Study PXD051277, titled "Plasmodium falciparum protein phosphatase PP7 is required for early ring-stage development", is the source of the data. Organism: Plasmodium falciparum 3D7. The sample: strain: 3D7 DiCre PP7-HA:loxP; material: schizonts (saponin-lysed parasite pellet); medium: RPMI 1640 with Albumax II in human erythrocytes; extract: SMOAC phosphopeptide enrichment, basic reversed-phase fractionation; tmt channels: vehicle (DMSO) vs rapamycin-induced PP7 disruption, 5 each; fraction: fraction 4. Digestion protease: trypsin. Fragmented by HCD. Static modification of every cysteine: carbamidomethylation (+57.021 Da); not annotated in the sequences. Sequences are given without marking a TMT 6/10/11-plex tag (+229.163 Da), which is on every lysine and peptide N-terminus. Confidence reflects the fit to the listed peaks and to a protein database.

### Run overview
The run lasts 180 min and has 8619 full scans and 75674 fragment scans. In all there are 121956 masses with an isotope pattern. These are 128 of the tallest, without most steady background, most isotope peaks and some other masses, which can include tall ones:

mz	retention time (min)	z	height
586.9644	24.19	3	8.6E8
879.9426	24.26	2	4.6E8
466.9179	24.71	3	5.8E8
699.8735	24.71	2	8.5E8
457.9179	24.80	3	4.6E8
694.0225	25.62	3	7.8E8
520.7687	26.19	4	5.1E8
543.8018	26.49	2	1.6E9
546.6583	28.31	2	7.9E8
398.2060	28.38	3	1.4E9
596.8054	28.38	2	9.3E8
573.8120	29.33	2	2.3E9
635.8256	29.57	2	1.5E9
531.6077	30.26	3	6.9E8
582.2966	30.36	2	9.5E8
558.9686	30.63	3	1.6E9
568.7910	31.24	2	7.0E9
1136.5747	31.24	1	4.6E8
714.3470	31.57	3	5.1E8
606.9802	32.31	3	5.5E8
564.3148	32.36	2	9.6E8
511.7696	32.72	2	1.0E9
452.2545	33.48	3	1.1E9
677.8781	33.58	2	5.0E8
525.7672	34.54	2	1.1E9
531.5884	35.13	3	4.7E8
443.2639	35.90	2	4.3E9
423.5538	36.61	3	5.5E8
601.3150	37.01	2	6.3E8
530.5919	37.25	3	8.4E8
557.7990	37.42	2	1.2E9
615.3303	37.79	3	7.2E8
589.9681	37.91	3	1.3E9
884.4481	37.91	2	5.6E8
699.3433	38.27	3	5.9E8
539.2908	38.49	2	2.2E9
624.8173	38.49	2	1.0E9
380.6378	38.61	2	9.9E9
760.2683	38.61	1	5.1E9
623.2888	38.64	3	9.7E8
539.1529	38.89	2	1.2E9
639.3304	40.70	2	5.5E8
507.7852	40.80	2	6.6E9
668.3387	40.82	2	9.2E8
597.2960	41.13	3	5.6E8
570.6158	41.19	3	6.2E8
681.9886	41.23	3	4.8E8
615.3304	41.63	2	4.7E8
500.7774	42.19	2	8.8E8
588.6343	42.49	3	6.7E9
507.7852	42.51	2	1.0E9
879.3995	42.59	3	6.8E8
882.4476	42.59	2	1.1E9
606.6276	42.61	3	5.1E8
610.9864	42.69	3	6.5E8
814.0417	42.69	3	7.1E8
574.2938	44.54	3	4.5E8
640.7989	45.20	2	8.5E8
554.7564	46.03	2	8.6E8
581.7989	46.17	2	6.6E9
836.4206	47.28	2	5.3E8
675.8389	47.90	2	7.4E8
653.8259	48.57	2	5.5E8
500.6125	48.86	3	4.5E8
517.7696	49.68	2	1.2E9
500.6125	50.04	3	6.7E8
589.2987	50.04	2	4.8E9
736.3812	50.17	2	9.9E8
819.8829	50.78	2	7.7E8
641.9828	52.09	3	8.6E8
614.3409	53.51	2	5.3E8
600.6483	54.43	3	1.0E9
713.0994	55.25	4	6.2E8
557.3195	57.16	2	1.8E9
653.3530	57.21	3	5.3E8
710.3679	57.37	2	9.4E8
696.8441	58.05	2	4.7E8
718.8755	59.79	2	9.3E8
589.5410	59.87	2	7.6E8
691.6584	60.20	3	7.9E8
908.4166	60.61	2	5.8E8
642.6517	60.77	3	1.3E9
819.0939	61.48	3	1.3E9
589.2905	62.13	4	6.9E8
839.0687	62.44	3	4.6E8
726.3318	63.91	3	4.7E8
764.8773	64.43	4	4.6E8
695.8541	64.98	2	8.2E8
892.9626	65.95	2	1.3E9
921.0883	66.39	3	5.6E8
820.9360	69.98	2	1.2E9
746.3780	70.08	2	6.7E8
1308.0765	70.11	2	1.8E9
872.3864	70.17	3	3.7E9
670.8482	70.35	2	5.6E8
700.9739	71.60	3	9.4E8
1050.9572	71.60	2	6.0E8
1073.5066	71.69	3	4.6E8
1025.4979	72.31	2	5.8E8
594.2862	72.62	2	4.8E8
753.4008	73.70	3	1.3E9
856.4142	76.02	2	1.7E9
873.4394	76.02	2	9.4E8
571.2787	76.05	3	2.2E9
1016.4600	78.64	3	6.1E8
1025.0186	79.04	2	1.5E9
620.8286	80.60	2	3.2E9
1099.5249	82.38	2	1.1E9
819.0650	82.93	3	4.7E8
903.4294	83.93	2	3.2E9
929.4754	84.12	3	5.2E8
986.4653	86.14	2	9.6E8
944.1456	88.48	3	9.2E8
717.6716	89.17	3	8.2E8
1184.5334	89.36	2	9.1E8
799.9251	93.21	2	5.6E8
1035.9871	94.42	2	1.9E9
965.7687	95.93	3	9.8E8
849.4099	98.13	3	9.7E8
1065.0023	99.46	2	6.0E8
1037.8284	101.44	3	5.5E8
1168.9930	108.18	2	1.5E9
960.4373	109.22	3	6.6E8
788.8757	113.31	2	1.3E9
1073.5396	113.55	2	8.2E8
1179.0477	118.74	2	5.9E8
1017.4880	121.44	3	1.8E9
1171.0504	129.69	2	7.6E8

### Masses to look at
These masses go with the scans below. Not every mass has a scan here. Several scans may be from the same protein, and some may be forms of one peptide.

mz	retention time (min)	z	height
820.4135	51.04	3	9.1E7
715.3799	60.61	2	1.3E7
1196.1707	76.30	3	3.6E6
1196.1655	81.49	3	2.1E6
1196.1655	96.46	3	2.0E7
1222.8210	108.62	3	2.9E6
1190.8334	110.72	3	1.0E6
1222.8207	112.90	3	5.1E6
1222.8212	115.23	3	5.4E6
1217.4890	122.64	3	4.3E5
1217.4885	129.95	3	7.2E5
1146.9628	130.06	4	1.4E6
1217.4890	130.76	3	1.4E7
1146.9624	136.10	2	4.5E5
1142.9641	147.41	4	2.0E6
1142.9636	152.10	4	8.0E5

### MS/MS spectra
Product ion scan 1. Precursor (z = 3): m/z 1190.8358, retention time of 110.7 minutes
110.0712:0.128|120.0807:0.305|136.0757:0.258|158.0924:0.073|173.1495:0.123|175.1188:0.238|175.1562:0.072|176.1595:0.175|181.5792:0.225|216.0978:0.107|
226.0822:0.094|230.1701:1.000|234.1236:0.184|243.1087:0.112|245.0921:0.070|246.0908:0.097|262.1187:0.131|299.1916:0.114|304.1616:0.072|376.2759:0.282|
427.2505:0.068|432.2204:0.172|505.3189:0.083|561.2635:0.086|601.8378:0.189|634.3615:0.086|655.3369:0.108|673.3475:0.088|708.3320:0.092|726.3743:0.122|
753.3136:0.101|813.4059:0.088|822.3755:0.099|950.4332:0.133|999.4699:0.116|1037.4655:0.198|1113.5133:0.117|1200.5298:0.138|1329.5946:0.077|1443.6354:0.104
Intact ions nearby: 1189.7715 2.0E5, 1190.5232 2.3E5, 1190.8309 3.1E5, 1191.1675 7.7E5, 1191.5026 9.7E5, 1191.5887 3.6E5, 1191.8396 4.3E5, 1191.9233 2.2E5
Interpreted peaks: 120.0807 is F immonium | 136.0757 is Y immonium | 158.0924 is y1-17 | 175.1188 is y1 | 216.0978 is SQ internal | 230.1701 is intact tag | 234.1236 is NF-28 internal | 243.1087 is QN internal | 246.0908 is MN internal | 262.1187 is NF internal | 304.1616 is y2 | 427.2505 is b2-98 | 432.2204 is y3 | 561.2635 is y4 | 655.3369 is b4-98 | 708.3320 is y5 | 726.3743 is b5-98 | 753.3136 is b4 | 813.4059 is b6-98 | 822.3755 is y6 | 950.4332 is y8 | 999.4699 is b8-98 | 1037.4655 is y9 | 1113.5133 is b9-98 | 1200.5298 is y10
Shortlist:
#1 S(+79.97)QNNASGENFSQMNFYNQYSGANFEQER: 0.99
Protein: Inner membrane complex protein 1c, putative (PF3D7_1003600, Q8IK01)

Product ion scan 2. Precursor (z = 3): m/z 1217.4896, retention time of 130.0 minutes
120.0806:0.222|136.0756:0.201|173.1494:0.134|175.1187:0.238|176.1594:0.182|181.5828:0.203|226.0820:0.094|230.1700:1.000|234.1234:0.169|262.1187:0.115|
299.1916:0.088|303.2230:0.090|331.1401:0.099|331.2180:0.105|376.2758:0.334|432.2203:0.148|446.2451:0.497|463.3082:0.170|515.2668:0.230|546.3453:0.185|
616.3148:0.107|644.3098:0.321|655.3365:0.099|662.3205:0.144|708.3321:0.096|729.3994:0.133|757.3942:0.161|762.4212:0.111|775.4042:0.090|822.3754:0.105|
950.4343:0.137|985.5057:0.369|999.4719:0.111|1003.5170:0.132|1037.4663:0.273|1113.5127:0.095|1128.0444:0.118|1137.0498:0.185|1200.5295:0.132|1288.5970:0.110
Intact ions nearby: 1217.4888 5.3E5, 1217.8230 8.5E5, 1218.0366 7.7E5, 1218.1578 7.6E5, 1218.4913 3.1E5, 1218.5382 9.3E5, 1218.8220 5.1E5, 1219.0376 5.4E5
Against scan 1, this peptide measures about 79.96 Da heavier. Recurring here: scan 1's y1, y3, y5, y6, y8, y9 and y10.
Interpreted peaks: 120.0806 is F immonium | 136.0756 is Y immonium | 175.1187 is y1 | 230.1700 is intact tag | 432.2203 is y3 | 655.3365 is b4-98 | 708.3321 is y5 | 822.3754 is y6 | 950.4343 is y8 | 999.4719 is b8-98 | 1037.4663 is y9 | 1113.5127 is b9-98 | 1200.5295 is y10
Shortlist:
#1 S(+79.97)QNNASGENFS(+79.97)QMNFYNQYSGANFEQER: 0.50
#2 S(+79.97)QNNASGENFSQMNFY(+79.97)NQYSGANFEQER: 0.35
The site of the modification is ambiguous.
Protein: Inner membrane complex protein 1c, putative (PF3D7_1003600, Q8IK01)

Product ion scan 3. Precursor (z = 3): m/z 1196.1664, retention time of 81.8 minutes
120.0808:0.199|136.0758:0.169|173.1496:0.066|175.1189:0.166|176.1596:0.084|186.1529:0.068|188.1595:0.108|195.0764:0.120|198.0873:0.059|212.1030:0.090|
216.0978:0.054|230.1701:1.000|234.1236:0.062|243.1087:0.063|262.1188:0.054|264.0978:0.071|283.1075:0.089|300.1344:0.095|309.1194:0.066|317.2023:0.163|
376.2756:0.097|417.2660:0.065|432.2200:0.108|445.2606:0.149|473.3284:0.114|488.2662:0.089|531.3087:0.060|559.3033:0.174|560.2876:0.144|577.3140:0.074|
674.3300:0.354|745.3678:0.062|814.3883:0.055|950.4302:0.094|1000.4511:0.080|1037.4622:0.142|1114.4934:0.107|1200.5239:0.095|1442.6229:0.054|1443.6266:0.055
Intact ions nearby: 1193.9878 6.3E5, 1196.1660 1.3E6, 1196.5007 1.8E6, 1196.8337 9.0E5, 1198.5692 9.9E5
Interpreted peaks: 120.0808 is F immonium | 136.0758 is Y immonium | 175.1189 is y1 | 198.0873 is ASG-18 internal | 216.0978 is ASG internal | 230.1701 is intact tag | 243.1087 is GAN internal | 317.2023 is b1 | 417.2660 is a2 | 432.2200 is y3 | 445.2606 is b2 | 531.3087 is a3 | 559.3033 is b3 | 814.3883 is b6-17 | 950.4302 is y8 | 1000.4511 is b8-17 | 1037.4622 is y9 | 1114.4934 is b9-17 | 1200.5239 is y10 | 1442.6229 is y12 | 1443.6266 is y12 iso1
Shortlist:
#1 SQNNASGENFSQM(+15.99)NFY(+79.97)NQYSGANFEQER: 0.50
#2 SQNNASGENFS(+79.97)QM(+15.99)NFYNQYSGANFEQER: 0.25
#3 SQNNAS(+79.97)GENFSQM(+15.99)NFYNQYSGANFEQER: 0.15
The site of the modification is ambiguous.
Protein: Inner membrane complex protein 1c, putative (PF3D7_1003600, Q8IK01)

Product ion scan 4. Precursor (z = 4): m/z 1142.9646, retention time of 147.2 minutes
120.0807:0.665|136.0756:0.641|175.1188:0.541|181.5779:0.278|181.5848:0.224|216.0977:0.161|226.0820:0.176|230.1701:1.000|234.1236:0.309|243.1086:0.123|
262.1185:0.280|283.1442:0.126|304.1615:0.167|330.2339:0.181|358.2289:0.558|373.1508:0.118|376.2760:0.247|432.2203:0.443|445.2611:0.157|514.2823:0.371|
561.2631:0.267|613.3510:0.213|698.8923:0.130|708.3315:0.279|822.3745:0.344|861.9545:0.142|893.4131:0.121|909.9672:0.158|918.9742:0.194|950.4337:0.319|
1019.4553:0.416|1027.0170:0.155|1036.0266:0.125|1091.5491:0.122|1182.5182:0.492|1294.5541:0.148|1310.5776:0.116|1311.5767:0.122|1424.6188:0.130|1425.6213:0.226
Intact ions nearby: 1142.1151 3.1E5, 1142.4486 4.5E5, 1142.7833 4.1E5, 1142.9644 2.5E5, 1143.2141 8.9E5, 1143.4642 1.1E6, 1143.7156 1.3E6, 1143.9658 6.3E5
Interpreted peaks: 120.0807 is F immonium | 136.0756 is Y immonium | 175.1188 is y1 | 216.0977 is SQ internal | 230.1701 is intact tag | 234.1236 is NF-28 internal | 243.1086 is QN internal | 262.1185 is NF internal | 304.1615 is y2 | 330.2339 is a1 | 358.2289 is b1 | 432.2203 is y3 | 445.2611 is b2 | 514.2823 is b3-98 | 561.2631 is y4 | 613.3510 is b4-98 | 708.3315 is y5 | 822.3745 is y6 | 893.4131 is y7 | 950.4337 is y8 | 1019.4553 is y9-98 | 1182.5182 is y10-98 | 1310.5776 is y11-98 | 1311.5767 is y11-98 iso1 | 1424.6188 is y12-98 | 1425.6213 is y12-98 iso1
Shortlist:
#1 QSS(+79.97)VKS(+79.97)QNNAS(+79.97)GENFSQMNFYNQYS(+79.97)GANFEQER: 0.25
#2 QSS(+79.97)VKS(+79.97)QNNASGENFS(+79.97)QMNFYNQYS(+79.97)GANFEQER: 0.25
#3 QSS(+79.97)VKSQNNAS(+79.97)GENFS(+79.97)QMNFYNQYS(+79.97)GANFEQER: 0.20
#4 QSSVKS(+79.97)QNNAS(+79.97)GENFS(+79.97)QMNFYNQYS(+79.97)GANFEQER: 0.10
The site of the modification is ambiguous.
Protein: Inner membrane complex protein 1c, putative (PF3D7_1003600, Q8IK01), if the peptide is right

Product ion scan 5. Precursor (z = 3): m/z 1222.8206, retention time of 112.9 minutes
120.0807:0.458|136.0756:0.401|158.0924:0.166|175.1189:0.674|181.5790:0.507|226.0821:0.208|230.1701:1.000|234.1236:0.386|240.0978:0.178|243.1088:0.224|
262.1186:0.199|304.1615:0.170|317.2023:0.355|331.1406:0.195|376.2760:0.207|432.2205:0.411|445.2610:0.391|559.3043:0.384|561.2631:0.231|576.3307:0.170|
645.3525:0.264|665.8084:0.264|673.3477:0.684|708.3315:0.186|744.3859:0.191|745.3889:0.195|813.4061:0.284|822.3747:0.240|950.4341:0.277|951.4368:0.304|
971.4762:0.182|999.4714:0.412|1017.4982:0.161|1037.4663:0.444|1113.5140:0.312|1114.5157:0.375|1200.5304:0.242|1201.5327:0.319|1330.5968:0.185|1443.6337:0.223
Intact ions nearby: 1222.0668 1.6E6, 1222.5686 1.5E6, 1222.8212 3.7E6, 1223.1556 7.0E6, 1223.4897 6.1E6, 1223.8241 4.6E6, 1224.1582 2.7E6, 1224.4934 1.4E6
Relative to scan 1, this peptide measures about 95.95 Da heavier. The peaks in common include scan 1's y2, y3, y4, y5, y6, y8, y9 and y10.
Interpreted peaks: 120.0807 is F immonium | 136.0756 is Y immonium | 158.0924 is y1-17 | 175.1189 is y1 | 230.1701 is intact tag | 234.1236 is NF-28 internal | 243.1088 is QN internal | 262.1186 is NF internal | 304.1615 is y2 | 317.2023 is b1 | 432.2205 is y3 | 445.2610 is b2 | 559.3043 is b3 | 561.2631 is y4 | 645.3525 is a4 | 673.3477 is b4 | 708.3315 is y5 | 744.3859 is b5 | 813.4061 is b6-98 | 822.3747 is y6 | 950.4341 is y8 | 951.4368 is y8 iso1 | 999.4714 is b8-98 | 1037.4663 is y9 | 1113.5140 is b9-98 | 1114.5157 is b9-98 iso1 | 1200.5304 is y10 | 1201.5327 is y10 iso1
Shortlist:
#1 SQNNAS(+79.97)GENFS(+79.97)QM(+15.99)NFYNQYSGANFEQER: 0.60
#2 SQNNAS(+79.97)GENFSQM(+15.99)NFY(+79.97)NQYSGANFEQER: 0.35
The site of the modification is ambiguous.
Protein: Inner membrane complex protein 1c, putative (PF3D7_1003600, Q8IK01)

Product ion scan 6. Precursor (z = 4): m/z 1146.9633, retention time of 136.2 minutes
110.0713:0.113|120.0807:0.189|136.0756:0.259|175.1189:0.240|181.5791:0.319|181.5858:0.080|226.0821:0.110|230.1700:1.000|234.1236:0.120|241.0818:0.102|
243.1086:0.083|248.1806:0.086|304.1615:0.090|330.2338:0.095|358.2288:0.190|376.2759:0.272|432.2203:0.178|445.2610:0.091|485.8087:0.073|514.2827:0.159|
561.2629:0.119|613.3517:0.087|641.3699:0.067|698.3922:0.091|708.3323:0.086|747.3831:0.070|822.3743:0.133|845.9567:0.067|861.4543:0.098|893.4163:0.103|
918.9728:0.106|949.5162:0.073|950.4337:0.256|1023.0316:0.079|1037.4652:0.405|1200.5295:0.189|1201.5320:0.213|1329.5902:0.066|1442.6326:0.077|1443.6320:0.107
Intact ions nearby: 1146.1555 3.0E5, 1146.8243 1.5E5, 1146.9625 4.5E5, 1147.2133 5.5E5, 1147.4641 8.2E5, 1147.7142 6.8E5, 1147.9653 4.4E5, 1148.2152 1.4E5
Interpreted peaks: 120.0807 is F immonium | 136.0756 is Y immonium | 175.1189 is y1 | 230.1700 is intact tag | 243.1086 is QN internal | 304.1615 is y2 | 330.2338 is a1 | 358.2288 is b1 | 432.2203 is y3 | 445.2610 is b2 | 485.8087 is b5-98^2 | 514.2827 is b3-98 | 561.2629 is y4 | 613.3517 is b4-98 | 708.3323 is y5 | 747.3831 is b9-98^2 | 822.3743 is y6 | 893.4163 is y7 | 950.4337 is y8 | 1037.4652 is y9 | 1200.5295 is y10 | 1201.5320 is y10 iso1 | 1442.6326 is y12 | 1443.6320 is y12 iso1
Shortlist:
#1 QSS(+79.97)VKS(+79.97)QNNAS(+79.97)GENFS(+79.97)QM(+15.99)NFYNQYSGANFEQER: 0.50
#2 QSS(+79.97)VKS(+79.97)QNNAS(+79.97)GENFSQM(+15.99)NFY(+79.97)NQYSGANFEQER: 0.15
#3 QSS(+79.97)VKS(+79.97)QNNASGENFS(+79.97)QM(+15.99)NFY(+79.97)NQYSGANFEQER: 0.15
The site of the modification is ambiguous.
Protein: Inner membrane complex protein 1c, putative (PF3D7_1003600, Q8IK01), if the peptide is right

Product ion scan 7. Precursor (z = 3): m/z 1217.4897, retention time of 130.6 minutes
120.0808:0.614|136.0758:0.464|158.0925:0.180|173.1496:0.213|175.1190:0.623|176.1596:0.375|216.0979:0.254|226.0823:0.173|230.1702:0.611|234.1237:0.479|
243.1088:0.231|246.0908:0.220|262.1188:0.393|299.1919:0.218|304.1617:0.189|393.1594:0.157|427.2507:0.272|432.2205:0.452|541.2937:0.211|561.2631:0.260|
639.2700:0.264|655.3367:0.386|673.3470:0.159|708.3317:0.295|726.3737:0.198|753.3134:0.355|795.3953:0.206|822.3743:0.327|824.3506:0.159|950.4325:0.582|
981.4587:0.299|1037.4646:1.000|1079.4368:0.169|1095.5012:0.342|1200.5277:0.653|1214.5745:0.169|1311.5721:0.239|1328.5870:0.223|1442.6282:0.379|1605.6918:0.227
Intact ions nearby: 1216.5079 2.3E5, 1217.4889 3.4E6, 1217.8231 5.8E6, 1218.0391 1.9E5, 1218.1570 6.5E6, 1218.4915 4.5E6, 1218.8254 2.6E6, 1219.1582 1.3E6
Compared with scan 1, the neutral mass is about 79.96 Da heavier. Recurring here: that scan's y2, y3, y4, y5, y6, y8, y9 and y10.
Interpreted peaks: 120.0808 is F immonium | 136.0758 is Y immonium | 158.0925 is y1-17 | 175.1190 is y1 | 216.0979 is SQ internal | 230.1702 is intact tag | 234.1237 is NF-28 internal | 243.1088 is QN internal | 246.0908 is MN internal | 262.1188 is NF internal | 304.1617 is y2 | 393.1594 is MNF internal | 427.2507 is b2-98 | 432.2205 is y3 | 541.2937 is b3-98 | 561.2631 is y4 | 639.2700 is b3 | 655.3367 is b4-98 | 708.3317 is y5 | 726.3737 is b5-98 | 753.3134 is b4 | 822.3743 is y6 | 824.3506 is b5 | 950.4325 is y8 | 1037.4646 is y9 | 1079.4368 is b8-98 | 1200.5277 is y10 | 1311.5721 is y11-17 | 1328.5870 is y11 | 1442.6282 is y12 | 1605.6918 is y13
Shortlist:
#1 S(+79.97)QNNAS(+79.97)GENFSQMNFYNQYSGANFEQER: 0.95
Protein: Inner membrane complex protein 1c, putative (PF3D7_1003600, Q8IK01)

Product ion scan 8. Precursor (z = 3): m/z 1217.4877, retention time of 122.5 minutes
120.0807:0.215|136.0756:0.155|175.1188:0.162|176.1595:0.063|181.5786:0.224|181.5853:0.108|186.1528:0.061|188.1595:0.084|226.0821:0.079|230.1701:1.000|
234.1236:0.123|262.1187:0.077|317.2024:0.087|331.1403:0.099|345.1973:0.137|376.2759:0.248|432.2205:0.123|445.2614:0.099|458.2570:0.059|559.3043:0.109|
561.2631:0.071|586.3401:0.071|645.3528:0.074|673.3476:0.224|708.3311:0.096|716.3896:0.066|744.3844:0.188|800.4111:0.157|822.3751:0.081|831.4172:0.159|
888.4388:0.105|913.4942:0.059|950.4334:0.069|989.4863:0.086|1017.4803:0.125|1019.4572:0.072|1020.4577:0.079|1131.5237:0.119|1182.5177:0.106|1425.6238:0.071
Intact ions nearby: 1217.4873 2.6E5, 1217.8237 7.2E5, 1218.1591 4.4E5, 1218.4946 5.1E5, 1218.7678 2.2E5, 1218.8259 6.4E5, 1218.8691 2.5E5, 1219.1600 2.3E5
Same precursor as scan 7, but 8 min earlier. A modification may sit on another residue here, which would move the fragments between the two sites. Recurring here: that scan's y1, y3, y4, y5, y6 and y8.
Interpreted peaks: 120.0807 is F immonium | 136.0756 is Y immonium | 175.1188 is y1 | 230.1701 is intact tag | 234.1236 is NF-28 internal | 262.1187 is NF internal | 317.2024 is b1 | 432.2205 is y3 | 445.2614 is b2 | 559.3043 is b3 | 561.2631 is y4 | 645.3528 is a4 | 673.3476 is b4 | 708.3311 is y5 | 716.3896 is a5 | 744.3844 is b5 | 822.3751 is y6 | 831.4172 is b6 | 888.4388 is b7 | 950.4334 is y8 | 989.4863 is a8 | 1017.4803 is b8 | 1019.4572 is y9-98 | 1020.4577 is y9-98 iso1 | 1131.5237 is b9 | 1182.5177 is y10-98
Shortlist:
#1 SQNNASGENFS(+79.97)QMNFYNQYS(+79.97)GANFEQER: 0.60
#2 SQNNASGENFSQMNFY(+79.97)NQYS(+79.97)GANFEQER: 0.35
The site of the modification is ambiguous.
Protein: Inner membrane complex protein 1c, putative (PF3D7_1003600, Q8IK01)

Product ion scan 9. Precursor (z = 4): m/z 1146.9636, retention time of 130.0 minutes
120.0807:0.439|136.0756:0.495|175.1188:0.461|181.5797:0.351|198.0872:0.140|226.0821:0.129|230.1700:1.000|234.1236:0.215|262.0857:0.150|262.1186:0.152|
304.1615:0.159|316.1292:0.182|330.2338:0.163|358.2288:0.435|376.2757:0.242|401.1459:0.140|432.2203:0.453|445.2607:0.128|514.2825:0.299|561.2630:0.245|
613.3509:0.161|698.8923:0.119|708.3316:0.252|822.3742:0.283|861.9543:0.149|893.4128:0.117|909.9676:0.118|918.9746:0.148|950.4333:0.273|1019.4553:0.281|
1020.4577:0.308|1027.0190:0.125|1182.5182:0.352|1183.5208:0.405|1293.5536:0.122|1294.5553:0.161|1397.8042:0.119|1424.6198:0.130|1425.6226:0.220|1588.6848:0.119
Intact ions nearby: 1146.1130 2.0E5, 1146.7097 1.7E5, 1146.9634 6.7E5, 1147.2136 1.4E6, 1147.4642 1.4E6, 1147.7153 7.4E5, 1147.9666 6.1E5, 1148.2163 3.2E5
Interpreted peaks: 120.0807 is F immonium | 136.0756 is Y immonium | 175.1188 is y1 | 230.1700 is intact tag | 234.1236 is NF-28 internal | 262.0857 is M(+15.99)N internal | 262.1186 is NF internal | 304.1615 is y2 | 330.2338 is a1 | 358.2288 is b1 | 432.2203 is y3 | 445.2607 is b2 | 514.2825 is b3-98 | 561.2630 is y4 | 613.3509 is b4-98 | 708.3316 is y5 | 822.3742 is y6 | 893.4128 is y7 | 950.4333 is y8 | 1019.4553 is y9-98 | 1020.4577 is y9-98 iso1 | 1182.5182 is y10-98 | 1183.5208 is y10-98 iso1 | 1424.6198 is y12-98 | 1425.6226 is y12-98 iso1
Shortlist:
#1 QSS(+79.97)VKS(+79.97)QNNAS(+79.97)GENFSQM(+15.99)NFYNQYS(+79.97)GANFEQER: 0.25
#2 QSS(+79.97)VKS(+79.97)QNNASGENFS(+79.97)QM(+15.99)NFYNQYS(+79.97)GANFEQER: 0.20
#3 QSS(+79.97)VKSQNNAS(+79.97)GENFS(+79.97)QM(+15.99)NFYNQYS(+79.97)GANFEQER: 0.15
#4 QSSVKS(+79.97)QNNAS(+79.97)GENFS(+79.97)QM(+15.99)NFYNQYS(+79.97)GANFEQER: 0.05
The site of the modification is ambiguous.
Protein: Inner membrane complex protein 1c, putative (PF3D7_1003600, Q8IK01), if the peptide is right

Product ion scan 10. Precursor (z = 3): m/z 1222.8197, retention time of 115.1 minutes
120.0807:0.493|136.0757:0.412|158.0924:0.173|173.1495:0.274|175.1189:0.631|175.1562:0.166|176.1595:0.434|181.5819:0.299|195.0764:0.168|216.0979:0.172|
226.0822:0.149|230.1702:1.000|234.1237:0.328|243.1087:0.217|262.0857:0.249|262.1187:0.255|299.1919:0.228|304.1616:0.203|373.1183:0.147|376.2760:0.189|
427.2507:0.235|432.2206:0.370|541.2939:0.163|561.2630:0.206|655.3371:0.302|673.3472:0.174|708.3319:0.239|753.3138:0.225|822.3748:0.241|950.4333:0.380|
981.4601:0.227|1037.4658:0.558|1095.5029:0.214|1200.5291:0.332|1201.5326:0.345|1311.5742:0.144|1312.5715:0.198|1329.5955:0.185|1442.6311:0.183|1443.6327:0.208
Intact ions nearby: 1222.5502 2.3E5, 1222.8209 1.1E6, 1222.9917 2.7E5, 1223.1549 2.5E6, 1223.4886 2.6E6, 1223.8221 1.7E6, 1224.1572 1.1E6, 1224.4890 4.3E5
Interpreted peaks: 120.0807 is F immonium | 136.0757 is Y immonium | 158.0924 is y1-17 | 175.1189 is y1 | 216.0979 is SQ internal | 230.1702 is intact tag | 234.1237 is NF-28 internal | 243.1087 is QN internal | 262.0857 is M(+15.99)N internal | 262.1187 is NF internal | 304.1616 is y2 | 427.2507 is b2-98 | 432.2206 is y3 | 541.2939 is b3-98 | 561.2630 is y4 | 655.3371 is b4-98 | 708.3319 is y5 | 753.3138 is b4 | 822.3748 is y6 | 950.4333 is y8 | 1037.4658 is y9 | 1200.5291 is y10 | 1201.5326 is y10 iso1 | 1442.6311 is y12 | 1443.6327 is y12 iso1
Shortlist:
#1 S(+79.97)QNNAS(+79.97)GENFSQM(+15.99)NFYNQYSGANFEQER: 0.40
#2 S(+79.97)QNNASGENFSQM(+15.99)NFY(+79.97)NQYSGANFEQER: 0.30
#3 S(+79.97)QNNASGENFS(+79.97)QM(+15.99)NFYNQYSGANFEQER: 0.20
The site of the modification is ambiguous.
Protein: Inner membrane complex protein 1c, putative (PF3D7_1003600, Q8IK01)

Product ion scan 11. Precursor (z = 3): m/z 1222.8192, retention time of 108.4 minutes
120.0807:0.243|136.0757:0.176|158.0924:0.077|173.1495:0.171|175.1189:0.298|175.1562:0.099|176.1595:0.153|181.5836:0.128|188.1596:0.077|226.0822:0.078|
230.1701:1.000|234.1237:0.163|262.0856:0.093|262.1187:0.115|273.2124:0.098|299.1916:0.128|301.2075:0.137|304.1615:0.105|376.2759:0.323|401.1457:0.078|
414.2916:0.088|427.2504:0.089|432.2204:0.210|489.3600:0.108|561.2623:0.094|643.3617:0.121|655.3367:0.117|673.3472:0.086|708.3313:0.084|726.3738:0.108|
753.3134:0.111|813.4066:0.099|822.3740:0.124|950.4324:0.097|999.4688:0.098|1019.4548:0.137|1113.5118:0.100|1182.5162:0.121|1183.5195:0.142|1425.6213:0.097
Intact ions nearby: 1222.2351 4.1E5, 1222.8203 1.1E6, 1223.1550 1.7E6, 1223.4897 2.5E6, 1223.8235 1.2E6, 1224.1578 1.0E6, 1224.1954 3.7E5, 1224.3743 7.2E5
Relative to scan 7, the neutral mass is about 15.99 Da heavier. Shared peaks include that scan's b4, y1, y2, y3, y4, y5, y6 and y8.
Interpreted peaks: 120.0807 is F immonium | 136.0757 is Y immonium | 158.0924 is y1-17 | 175.1189 is y1 | 230.1701 is intact tag | 234.1237 is NF-28 internal | 262.0856 is M(+15.99)N internal | 262.1187 is NF internal | 304.1615 is y2 | 427.2504 is b2-98 | 432.2204 is y3 | 561.2623 is y4 | 655.3367 is b4-98 | 708.3313 is y5 | 726.3738 is b5-98 | 753.3134 is b4 | 813.4066 is b6-98 | 822.3740 is y6 | 950.4324 is y8 | 999.4688 is b8-98 | 1019.4548 is y9-98 | 1113.5118 is b9-98 | 1182.5162 is y10-98 | 1183.5195 is y10-98 iso1
Shortlist:
#1 S(+79.97)QNNASGENFSQM(+15.99)NFYNQYS(+79.97)GANFEQER: 0.98
Protein: Inner membrane complex protein 1c, putative (PF3D7_1003600, Q8IK01)

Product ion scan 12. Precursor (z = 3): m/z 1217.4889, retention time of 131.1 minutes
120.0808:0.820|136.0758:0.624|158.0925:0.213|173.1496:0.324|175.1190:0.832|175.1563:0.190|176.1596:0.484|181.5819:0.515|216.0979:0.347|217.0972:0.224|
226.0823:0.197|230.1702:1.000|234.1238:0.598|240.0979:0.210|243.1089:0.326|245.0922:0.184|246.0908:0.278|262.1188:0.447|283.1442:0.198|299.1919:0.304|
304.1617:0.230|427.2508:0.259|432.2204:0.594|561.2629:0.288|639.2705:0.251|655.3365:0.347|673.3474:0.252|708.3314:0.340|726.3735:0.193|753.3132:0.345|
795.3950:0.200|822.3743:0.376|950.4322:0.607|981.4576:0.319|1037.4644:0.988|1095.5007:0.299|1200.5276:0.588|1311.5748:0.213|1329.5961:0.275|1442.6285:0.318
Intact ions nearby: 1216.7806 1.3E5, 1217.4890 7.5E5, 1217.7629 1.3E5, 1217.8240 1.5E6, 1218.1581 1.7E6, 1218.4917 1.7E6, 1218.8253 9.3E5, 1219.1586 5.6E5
The same precursor as scan 7. Recurring here: scan 7's y3, y4, y5, y6, y8, y9, y10 and y12.
Interpreted peaks: 120.0808 is F immonium | 136.0758 is Y immonium | 158.0925 is y1-17 | 175.1190 is y1 | 216.0979 is SQ internal | 230.1702 is intact tag | 234.1238 is NF-28 internal | 243.1089 is QN internal | 246.0908 is MN internal | 262.1188 is NF internal | 304.1617 is y2 | 427.2508 is b2-98 | 432.2204 is y3 | 561.2629 is y4 | 639.2705 is b3 | 655.3365 is b4-98 | 708.3314 is y5 | 726.3735 is b5-98 | 753.3132 is b4 | 822.3743 is y6 | 950.4322 is y8 | 1037.4644 is y9 | 1200.5276 is y10 | 1442.6285 is y12
Shortlist:
#1 S(+79.97)QNNAS(+79.97)GENFSQMNFYNQYSGANFEQER: 0.60
#2 S(+79.97)QNNASGENFSQMNFY(+79.97)NQYSGANFEQER: 0.25
#3 S(+79.97)QNNASGENFS(+79.97)QMNFYNQYSGANFEQER: 0.15
The site of the modification is ambiguous.
Protein: Inner membrane complex protein 1c, putative (PF3D7_1003600, Q8IK01)

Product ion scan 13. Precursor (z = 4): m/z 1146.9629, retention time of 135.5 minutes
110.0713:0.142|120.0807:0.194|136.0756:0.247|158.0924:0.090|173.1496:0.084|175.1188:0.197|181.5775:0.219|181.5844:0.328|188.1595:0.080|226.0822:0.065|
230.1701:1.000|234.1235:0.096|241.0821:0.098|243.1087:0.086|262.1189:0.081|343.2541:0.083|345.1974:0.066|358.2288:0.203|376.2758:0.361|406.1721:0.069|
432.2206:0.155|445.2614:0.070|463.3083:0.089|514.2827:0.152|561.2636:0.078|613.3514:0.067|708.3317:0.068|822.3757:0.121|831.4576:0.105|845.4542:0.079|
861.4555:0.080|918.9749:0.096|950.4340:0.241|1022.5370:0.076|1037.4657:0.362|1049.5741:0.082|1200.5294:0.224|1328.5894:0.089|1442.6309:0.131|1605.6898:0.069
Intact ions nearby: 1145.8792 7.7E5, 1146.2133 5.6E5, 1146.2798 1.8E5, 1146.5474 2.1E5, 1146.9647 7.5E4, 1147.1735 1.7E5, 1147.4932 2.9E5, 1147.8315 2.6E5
Compared with scan 11, the neutral mass is about 918.39 Da heavier. Recurring here: that scan's y1, y3, y4, y5, y6 and y8.
Interpreted peaks: 120.0807 is F immonium | 136.0756 is Y immonium | 158.0924 is y1-17 | 175.1188 is y1 | 230.1701 is intact tag | 234.1235 is NF-28 internal | 243.1087 is QN internal | 262.1189 is NF internal | 358.2288 is b1 | 406.1721 is YNQ internal | 432.2206 is y3 | 445.2614 is b2 | 514.2827 is b3-98 | 561.2636 is y4 | 613.3514 is b4-98 | 708.3317 is y5 | 822.3757 is y6 | 950.4340 is y8 | 1037.4657 is y9 | 1200.5294 is y10 | 1328.5894 is y11 | 1442.6309 is y12 | 1605.6898 is y13
Shortlist:
#1 QSS(+79.97)VKS(+79.97)QNNAS(+79.97)GENFS(+79.97)QM(+15.99)NFYNQYSGANFEQER: 0.75
Protein: Inner membrane complex protein 1c, putative (PF3D7_1003600, Q8IK01), if the peptide is right

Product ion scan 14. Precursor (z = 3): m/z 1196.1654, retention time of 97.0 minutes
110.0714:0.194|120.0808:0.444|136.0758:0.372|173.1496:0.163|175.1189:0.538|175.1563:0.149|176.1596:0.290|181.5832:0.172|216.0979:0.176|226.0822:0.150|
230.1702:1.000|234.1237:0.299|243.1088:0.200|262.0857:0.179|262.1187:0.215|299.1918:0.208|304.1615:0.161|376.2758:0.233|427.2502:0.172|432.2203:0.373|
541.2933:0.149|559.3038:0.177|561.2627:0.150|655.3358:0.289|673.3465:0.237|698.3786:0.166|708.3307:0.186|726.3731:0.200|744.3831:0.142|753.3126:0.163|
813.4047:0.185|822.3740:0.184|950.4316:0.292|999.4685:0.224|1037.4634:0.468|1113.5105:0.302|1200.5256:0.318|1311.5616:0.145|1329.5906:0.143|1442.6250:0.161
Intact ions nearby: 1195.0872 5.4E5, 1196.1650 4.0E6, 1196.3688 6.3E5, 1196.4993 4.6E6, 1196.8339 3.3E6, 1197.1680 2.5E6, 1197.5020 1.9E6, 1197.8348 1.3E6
Compared with scan 11, this peptide measures about 79.96 Da lighter. Recurring here: that scan's b4, y1, y2, y3, y4, y5, y6 and y8.
Interpreted peaks: 120.0808 is F immonium | 136.0758 is Y immonium | 175.1189 is y1 | 216.0979 is SQ internal | 230.1702 is intact tag | 234.1237 is NF-28 internal | 243.1088 is QN internal | 262.0857 is M(+15.99)N internal | 262.1187 is NF internal | 304.1615 is y2 | 427.2502 is b2-98 | 432.2203 is y3 | 541.2933 is b3-98 | 561.2627 is y4 | 655.3358 is b4-98 | 708.3307 is y5 | 726.3731 is b5-98 | 753.3126 is b4 | 813.4047 is b6-98 | 822.3740 is y6 | 950.4316 is y8 | 999.4685 is b8-98 | 1037.4634 is y9 | 1113.5105 is b9-98 | 1200.5256 is y10 | 1311.5616 is y11-17 | 1442.6250 is y12
Shortlist:
#1 S(+79.97)QNNASGENFSQM(+15.99)NFYNQYSGANFEQER: 0.95
Protein: Inner membrane complex protein 1c, putative (PF3D7_1003600, Q8IK01)

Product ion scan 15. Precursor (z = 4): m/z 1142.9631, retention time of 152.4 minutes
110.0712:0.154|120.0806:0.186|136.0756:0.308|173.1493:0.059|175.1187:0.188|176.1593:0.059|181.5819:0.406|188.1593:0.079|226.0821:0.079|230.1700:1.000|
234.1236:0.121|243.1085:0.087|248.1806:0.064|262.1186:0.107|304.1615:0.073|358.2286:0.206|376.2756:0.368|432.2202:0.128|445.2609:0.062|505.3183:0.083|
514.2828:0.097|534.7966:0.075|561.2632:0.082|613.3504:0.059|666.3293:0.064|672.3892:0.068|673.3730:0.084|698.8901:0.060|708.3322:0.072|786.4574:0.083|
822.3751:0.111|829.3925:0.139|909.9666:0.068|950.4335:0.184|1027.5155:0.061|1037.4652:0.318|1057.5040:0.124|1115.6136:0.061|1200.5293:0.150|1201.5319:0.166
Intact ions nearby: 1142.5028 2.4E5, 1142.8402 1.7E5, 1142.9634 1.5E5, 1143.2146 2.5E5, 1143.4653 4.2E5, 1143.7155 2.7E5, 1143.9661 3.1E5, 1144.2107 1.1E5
Interpreted peaks: 120.0806 is F immonium | 136.0756 is Y immonium | 175.1187 is y1 | 230.1700 is intact tag | 243.1085 is GAN internal | 304.1615 is y2 | 358.2286 is b1 | 432.2202 is y3 | 445.2609 is b2 | 514.2828 is b3-98 | 534.7966 is b5^2 | 561.2632 is y4 | 613.3504 is b4-98 | 708.3322 is y5 | 822.3751 is y6 | 950.4335 is y8 | 1037.4652 is y9 | 1200.5293 is y10 | 1201.5319 is y10 iso1
Shortlist:
#1 QSS(+79.97)VKS(+79.97)QNNAS(+79.97)GENFS(+79.97)QMNFYNQYSGANFEQER: 0.30
#2 QSS(+79.97)VKS(+79.97)QNNAS(+79.97)GENFSQMNFY(+79.97)NQYSGANFEQER: 0.20
#3 QSS(+79.97)VKS(+79.97)QNNASGENFS(+79.97)QMNFY(+79.97)NQYSGANFEQER: 0.15
#4 QSS(+79.97)VKSQNNAS(+79.97)GENFS(+79.97)QMNFY(+79.97)NQYSGANFEQER: 0.15
The site of the modification is ambiguous.
Protein: Inner membrane complex protein 1c, putative (PF3D7_1003600, Q8IK01), if the peptide is right

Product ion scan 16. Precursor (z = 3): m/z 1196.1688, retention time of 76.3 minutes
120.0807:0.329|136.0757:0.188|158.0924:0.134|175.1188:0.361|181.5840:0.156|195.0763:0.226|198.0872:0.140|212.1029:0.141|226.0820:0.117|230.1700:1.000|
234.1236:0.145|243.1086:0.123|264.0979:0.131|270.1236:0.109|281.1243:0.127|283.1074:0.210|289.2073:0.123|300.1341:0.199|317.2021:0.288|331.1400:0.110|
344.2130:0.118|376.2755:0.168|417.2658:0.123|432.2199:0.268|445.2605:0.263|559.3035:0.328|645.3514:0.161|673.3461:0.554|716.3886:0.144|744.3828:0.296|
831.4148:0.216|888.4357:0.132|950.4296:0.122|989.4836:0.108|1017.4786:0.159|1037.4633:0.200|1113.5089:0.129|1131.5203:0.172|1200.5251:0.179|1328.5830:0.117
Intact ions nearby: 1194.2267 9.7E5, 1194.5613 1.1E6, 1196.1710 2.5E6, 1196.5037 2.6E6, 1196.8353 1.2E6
The same precursor as scan 14, but 21 min earlier. A modification may sit on another residue here, which would move the fragments between the two sites. Shared peaks include scan 14's y1, y3, y8, y9 and y10.
Interpreted peaks: 120.0807 is F immonium | 136.0757 is Y immonium | 158.0924 is y1-17 | 175.1188 is y1 | 230.1700 is intact tag | 243.1086 is QN internal | 289.2073 is a1 | 317.2021 is b1 | 417.2658 is a2 | 432.2199 is y3 | 445.2605 is b2 | 559.3035 is b3 | 645.3514 is a4 | 673.3461 is b4 | 716.3886 is a5 | 744.3828 is b5 | 831.4148 is b6 | 888.4357 is b7 | 950.4296 is y8 | 989.4836 is a8 | 1017.4786 is b8 | 1037.4633 is y9 | 1113.5089 is b9-18 | 1131.5203 is b9 | 1200.5251 is y10 | 1328.5830 is y11
Shortlist:
#1 SQNNASGENFS(+79.97)QM(+15.99)NFYNQYSGANFEQER: 0.75
#2 SQNNASGENFSQM(+15.99)NFY(+79.97)NQYSGANFEQER: 0.25
The site of the modification is ambiguous.
Protein: Inner membrane complex protein 1c, putative (PF3D7_1003600, Q8IK01)

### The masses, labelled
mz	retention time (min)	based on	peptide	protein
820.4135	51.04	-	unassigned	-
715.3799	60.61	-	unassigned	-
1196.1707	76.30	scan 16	SQNNASGENFS(+79.97)QM(+15.99)NFYNQYSGANFEQER (site uncertain)	Inner membrane complex protein 1c, putative (Q8IK01)
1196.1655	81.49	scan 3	SQNNASGENFSQM(+15.99)NFY(+79.97)NQYSGANFEQER (site uncertain)	Inner membrane complex protein 1c, putative (Q8IK01)
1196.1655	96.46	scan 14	S(+79.97)QNNASGENFSQM(+15.99)NFYNQYSGANFEQER	Inner membrane complex protein 1c, putative (Q8IK01)
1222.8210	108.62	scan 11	S(+79.97)QNNASGENFSQM(+15.99)NFYNQYS(+79.97)GANFEQER	Inner membrane complex protein 1c, putative (Q8IK01)
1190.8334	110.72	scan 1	S(+79.97)QNNASGENFSQMNFYNQYSGANFEQER	Inner membrane complex protein 1c, putative (Q8IK01)
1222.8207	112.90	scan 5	SQNNAS(+79.97)GENFS(+79.97)QM(+15.99)NFYNQYSGANFEQER (site uncertain)	Inner membrane complex protein 1c, putative (Q8IK01)
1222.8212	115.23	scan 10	S(+79.97)QNNAS(+79.97)GENFSQM(+15.99)NFYNQYSGANFEQER (site uncertain)	Inner membrane complex protein 1c, putative (Q8IK01)
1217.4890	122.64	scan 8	SQNNASGENFS(+79.97)QMNFYNQYS(+79.97)GANFEQER (site uncertain)	Inner membrane complex protein 1c, putative (Q8IK01)
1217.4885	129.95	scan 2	S(+79.97)QNNASGENFS(+79.97)QMNFYNQYSGANFEQER (site uncertain)	Inner membrane complex protein 1c, putative (Q8IK01)
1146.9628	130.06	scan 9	QSS(+79.97)VKS(+79.97)QNNAS(+79.97)GENFSQM(+15.99)NFYNQYS(+79.97)GANFEQER (only a guess)	Inner membrane complex protein 1c, putative (Q8IK01), if the peptide is right
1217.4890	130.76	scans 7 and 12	S(+79.97)QNNAS(+79.97)GENFSQMNFYNQYSGANFEQER	Inner membrane complex protein 1c, putative (Q8IK01)
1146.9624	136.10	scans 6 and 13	QSS(+79.97)VKS(+79.97)QNNAS(+79.97)GENFS(+79.97)QM(+15.99)NFYNQYSGANFEQER (uncertain)	Inner membrane complex protein 1c, putative (Q8IK01), if the peptide is right
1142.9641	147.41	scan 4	QSS(+79.97)VKS(+79.97)QNNAS(+79.97)GENFSQMNFYNQYS(+79.97)GANFEQER (only a guess)	Inner membrane complex protein 1c, putative (Q8IK01), if the peptide is right
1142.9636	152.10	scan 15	QSS(+79.97)VKS(+79.97)QNNAS(+79.97)GENFS(+79.97)QMNFYNQYSGANFEQER (only a guess)	Inner membrane complex protein 1c, putative (Q8IK01), if the peptide is right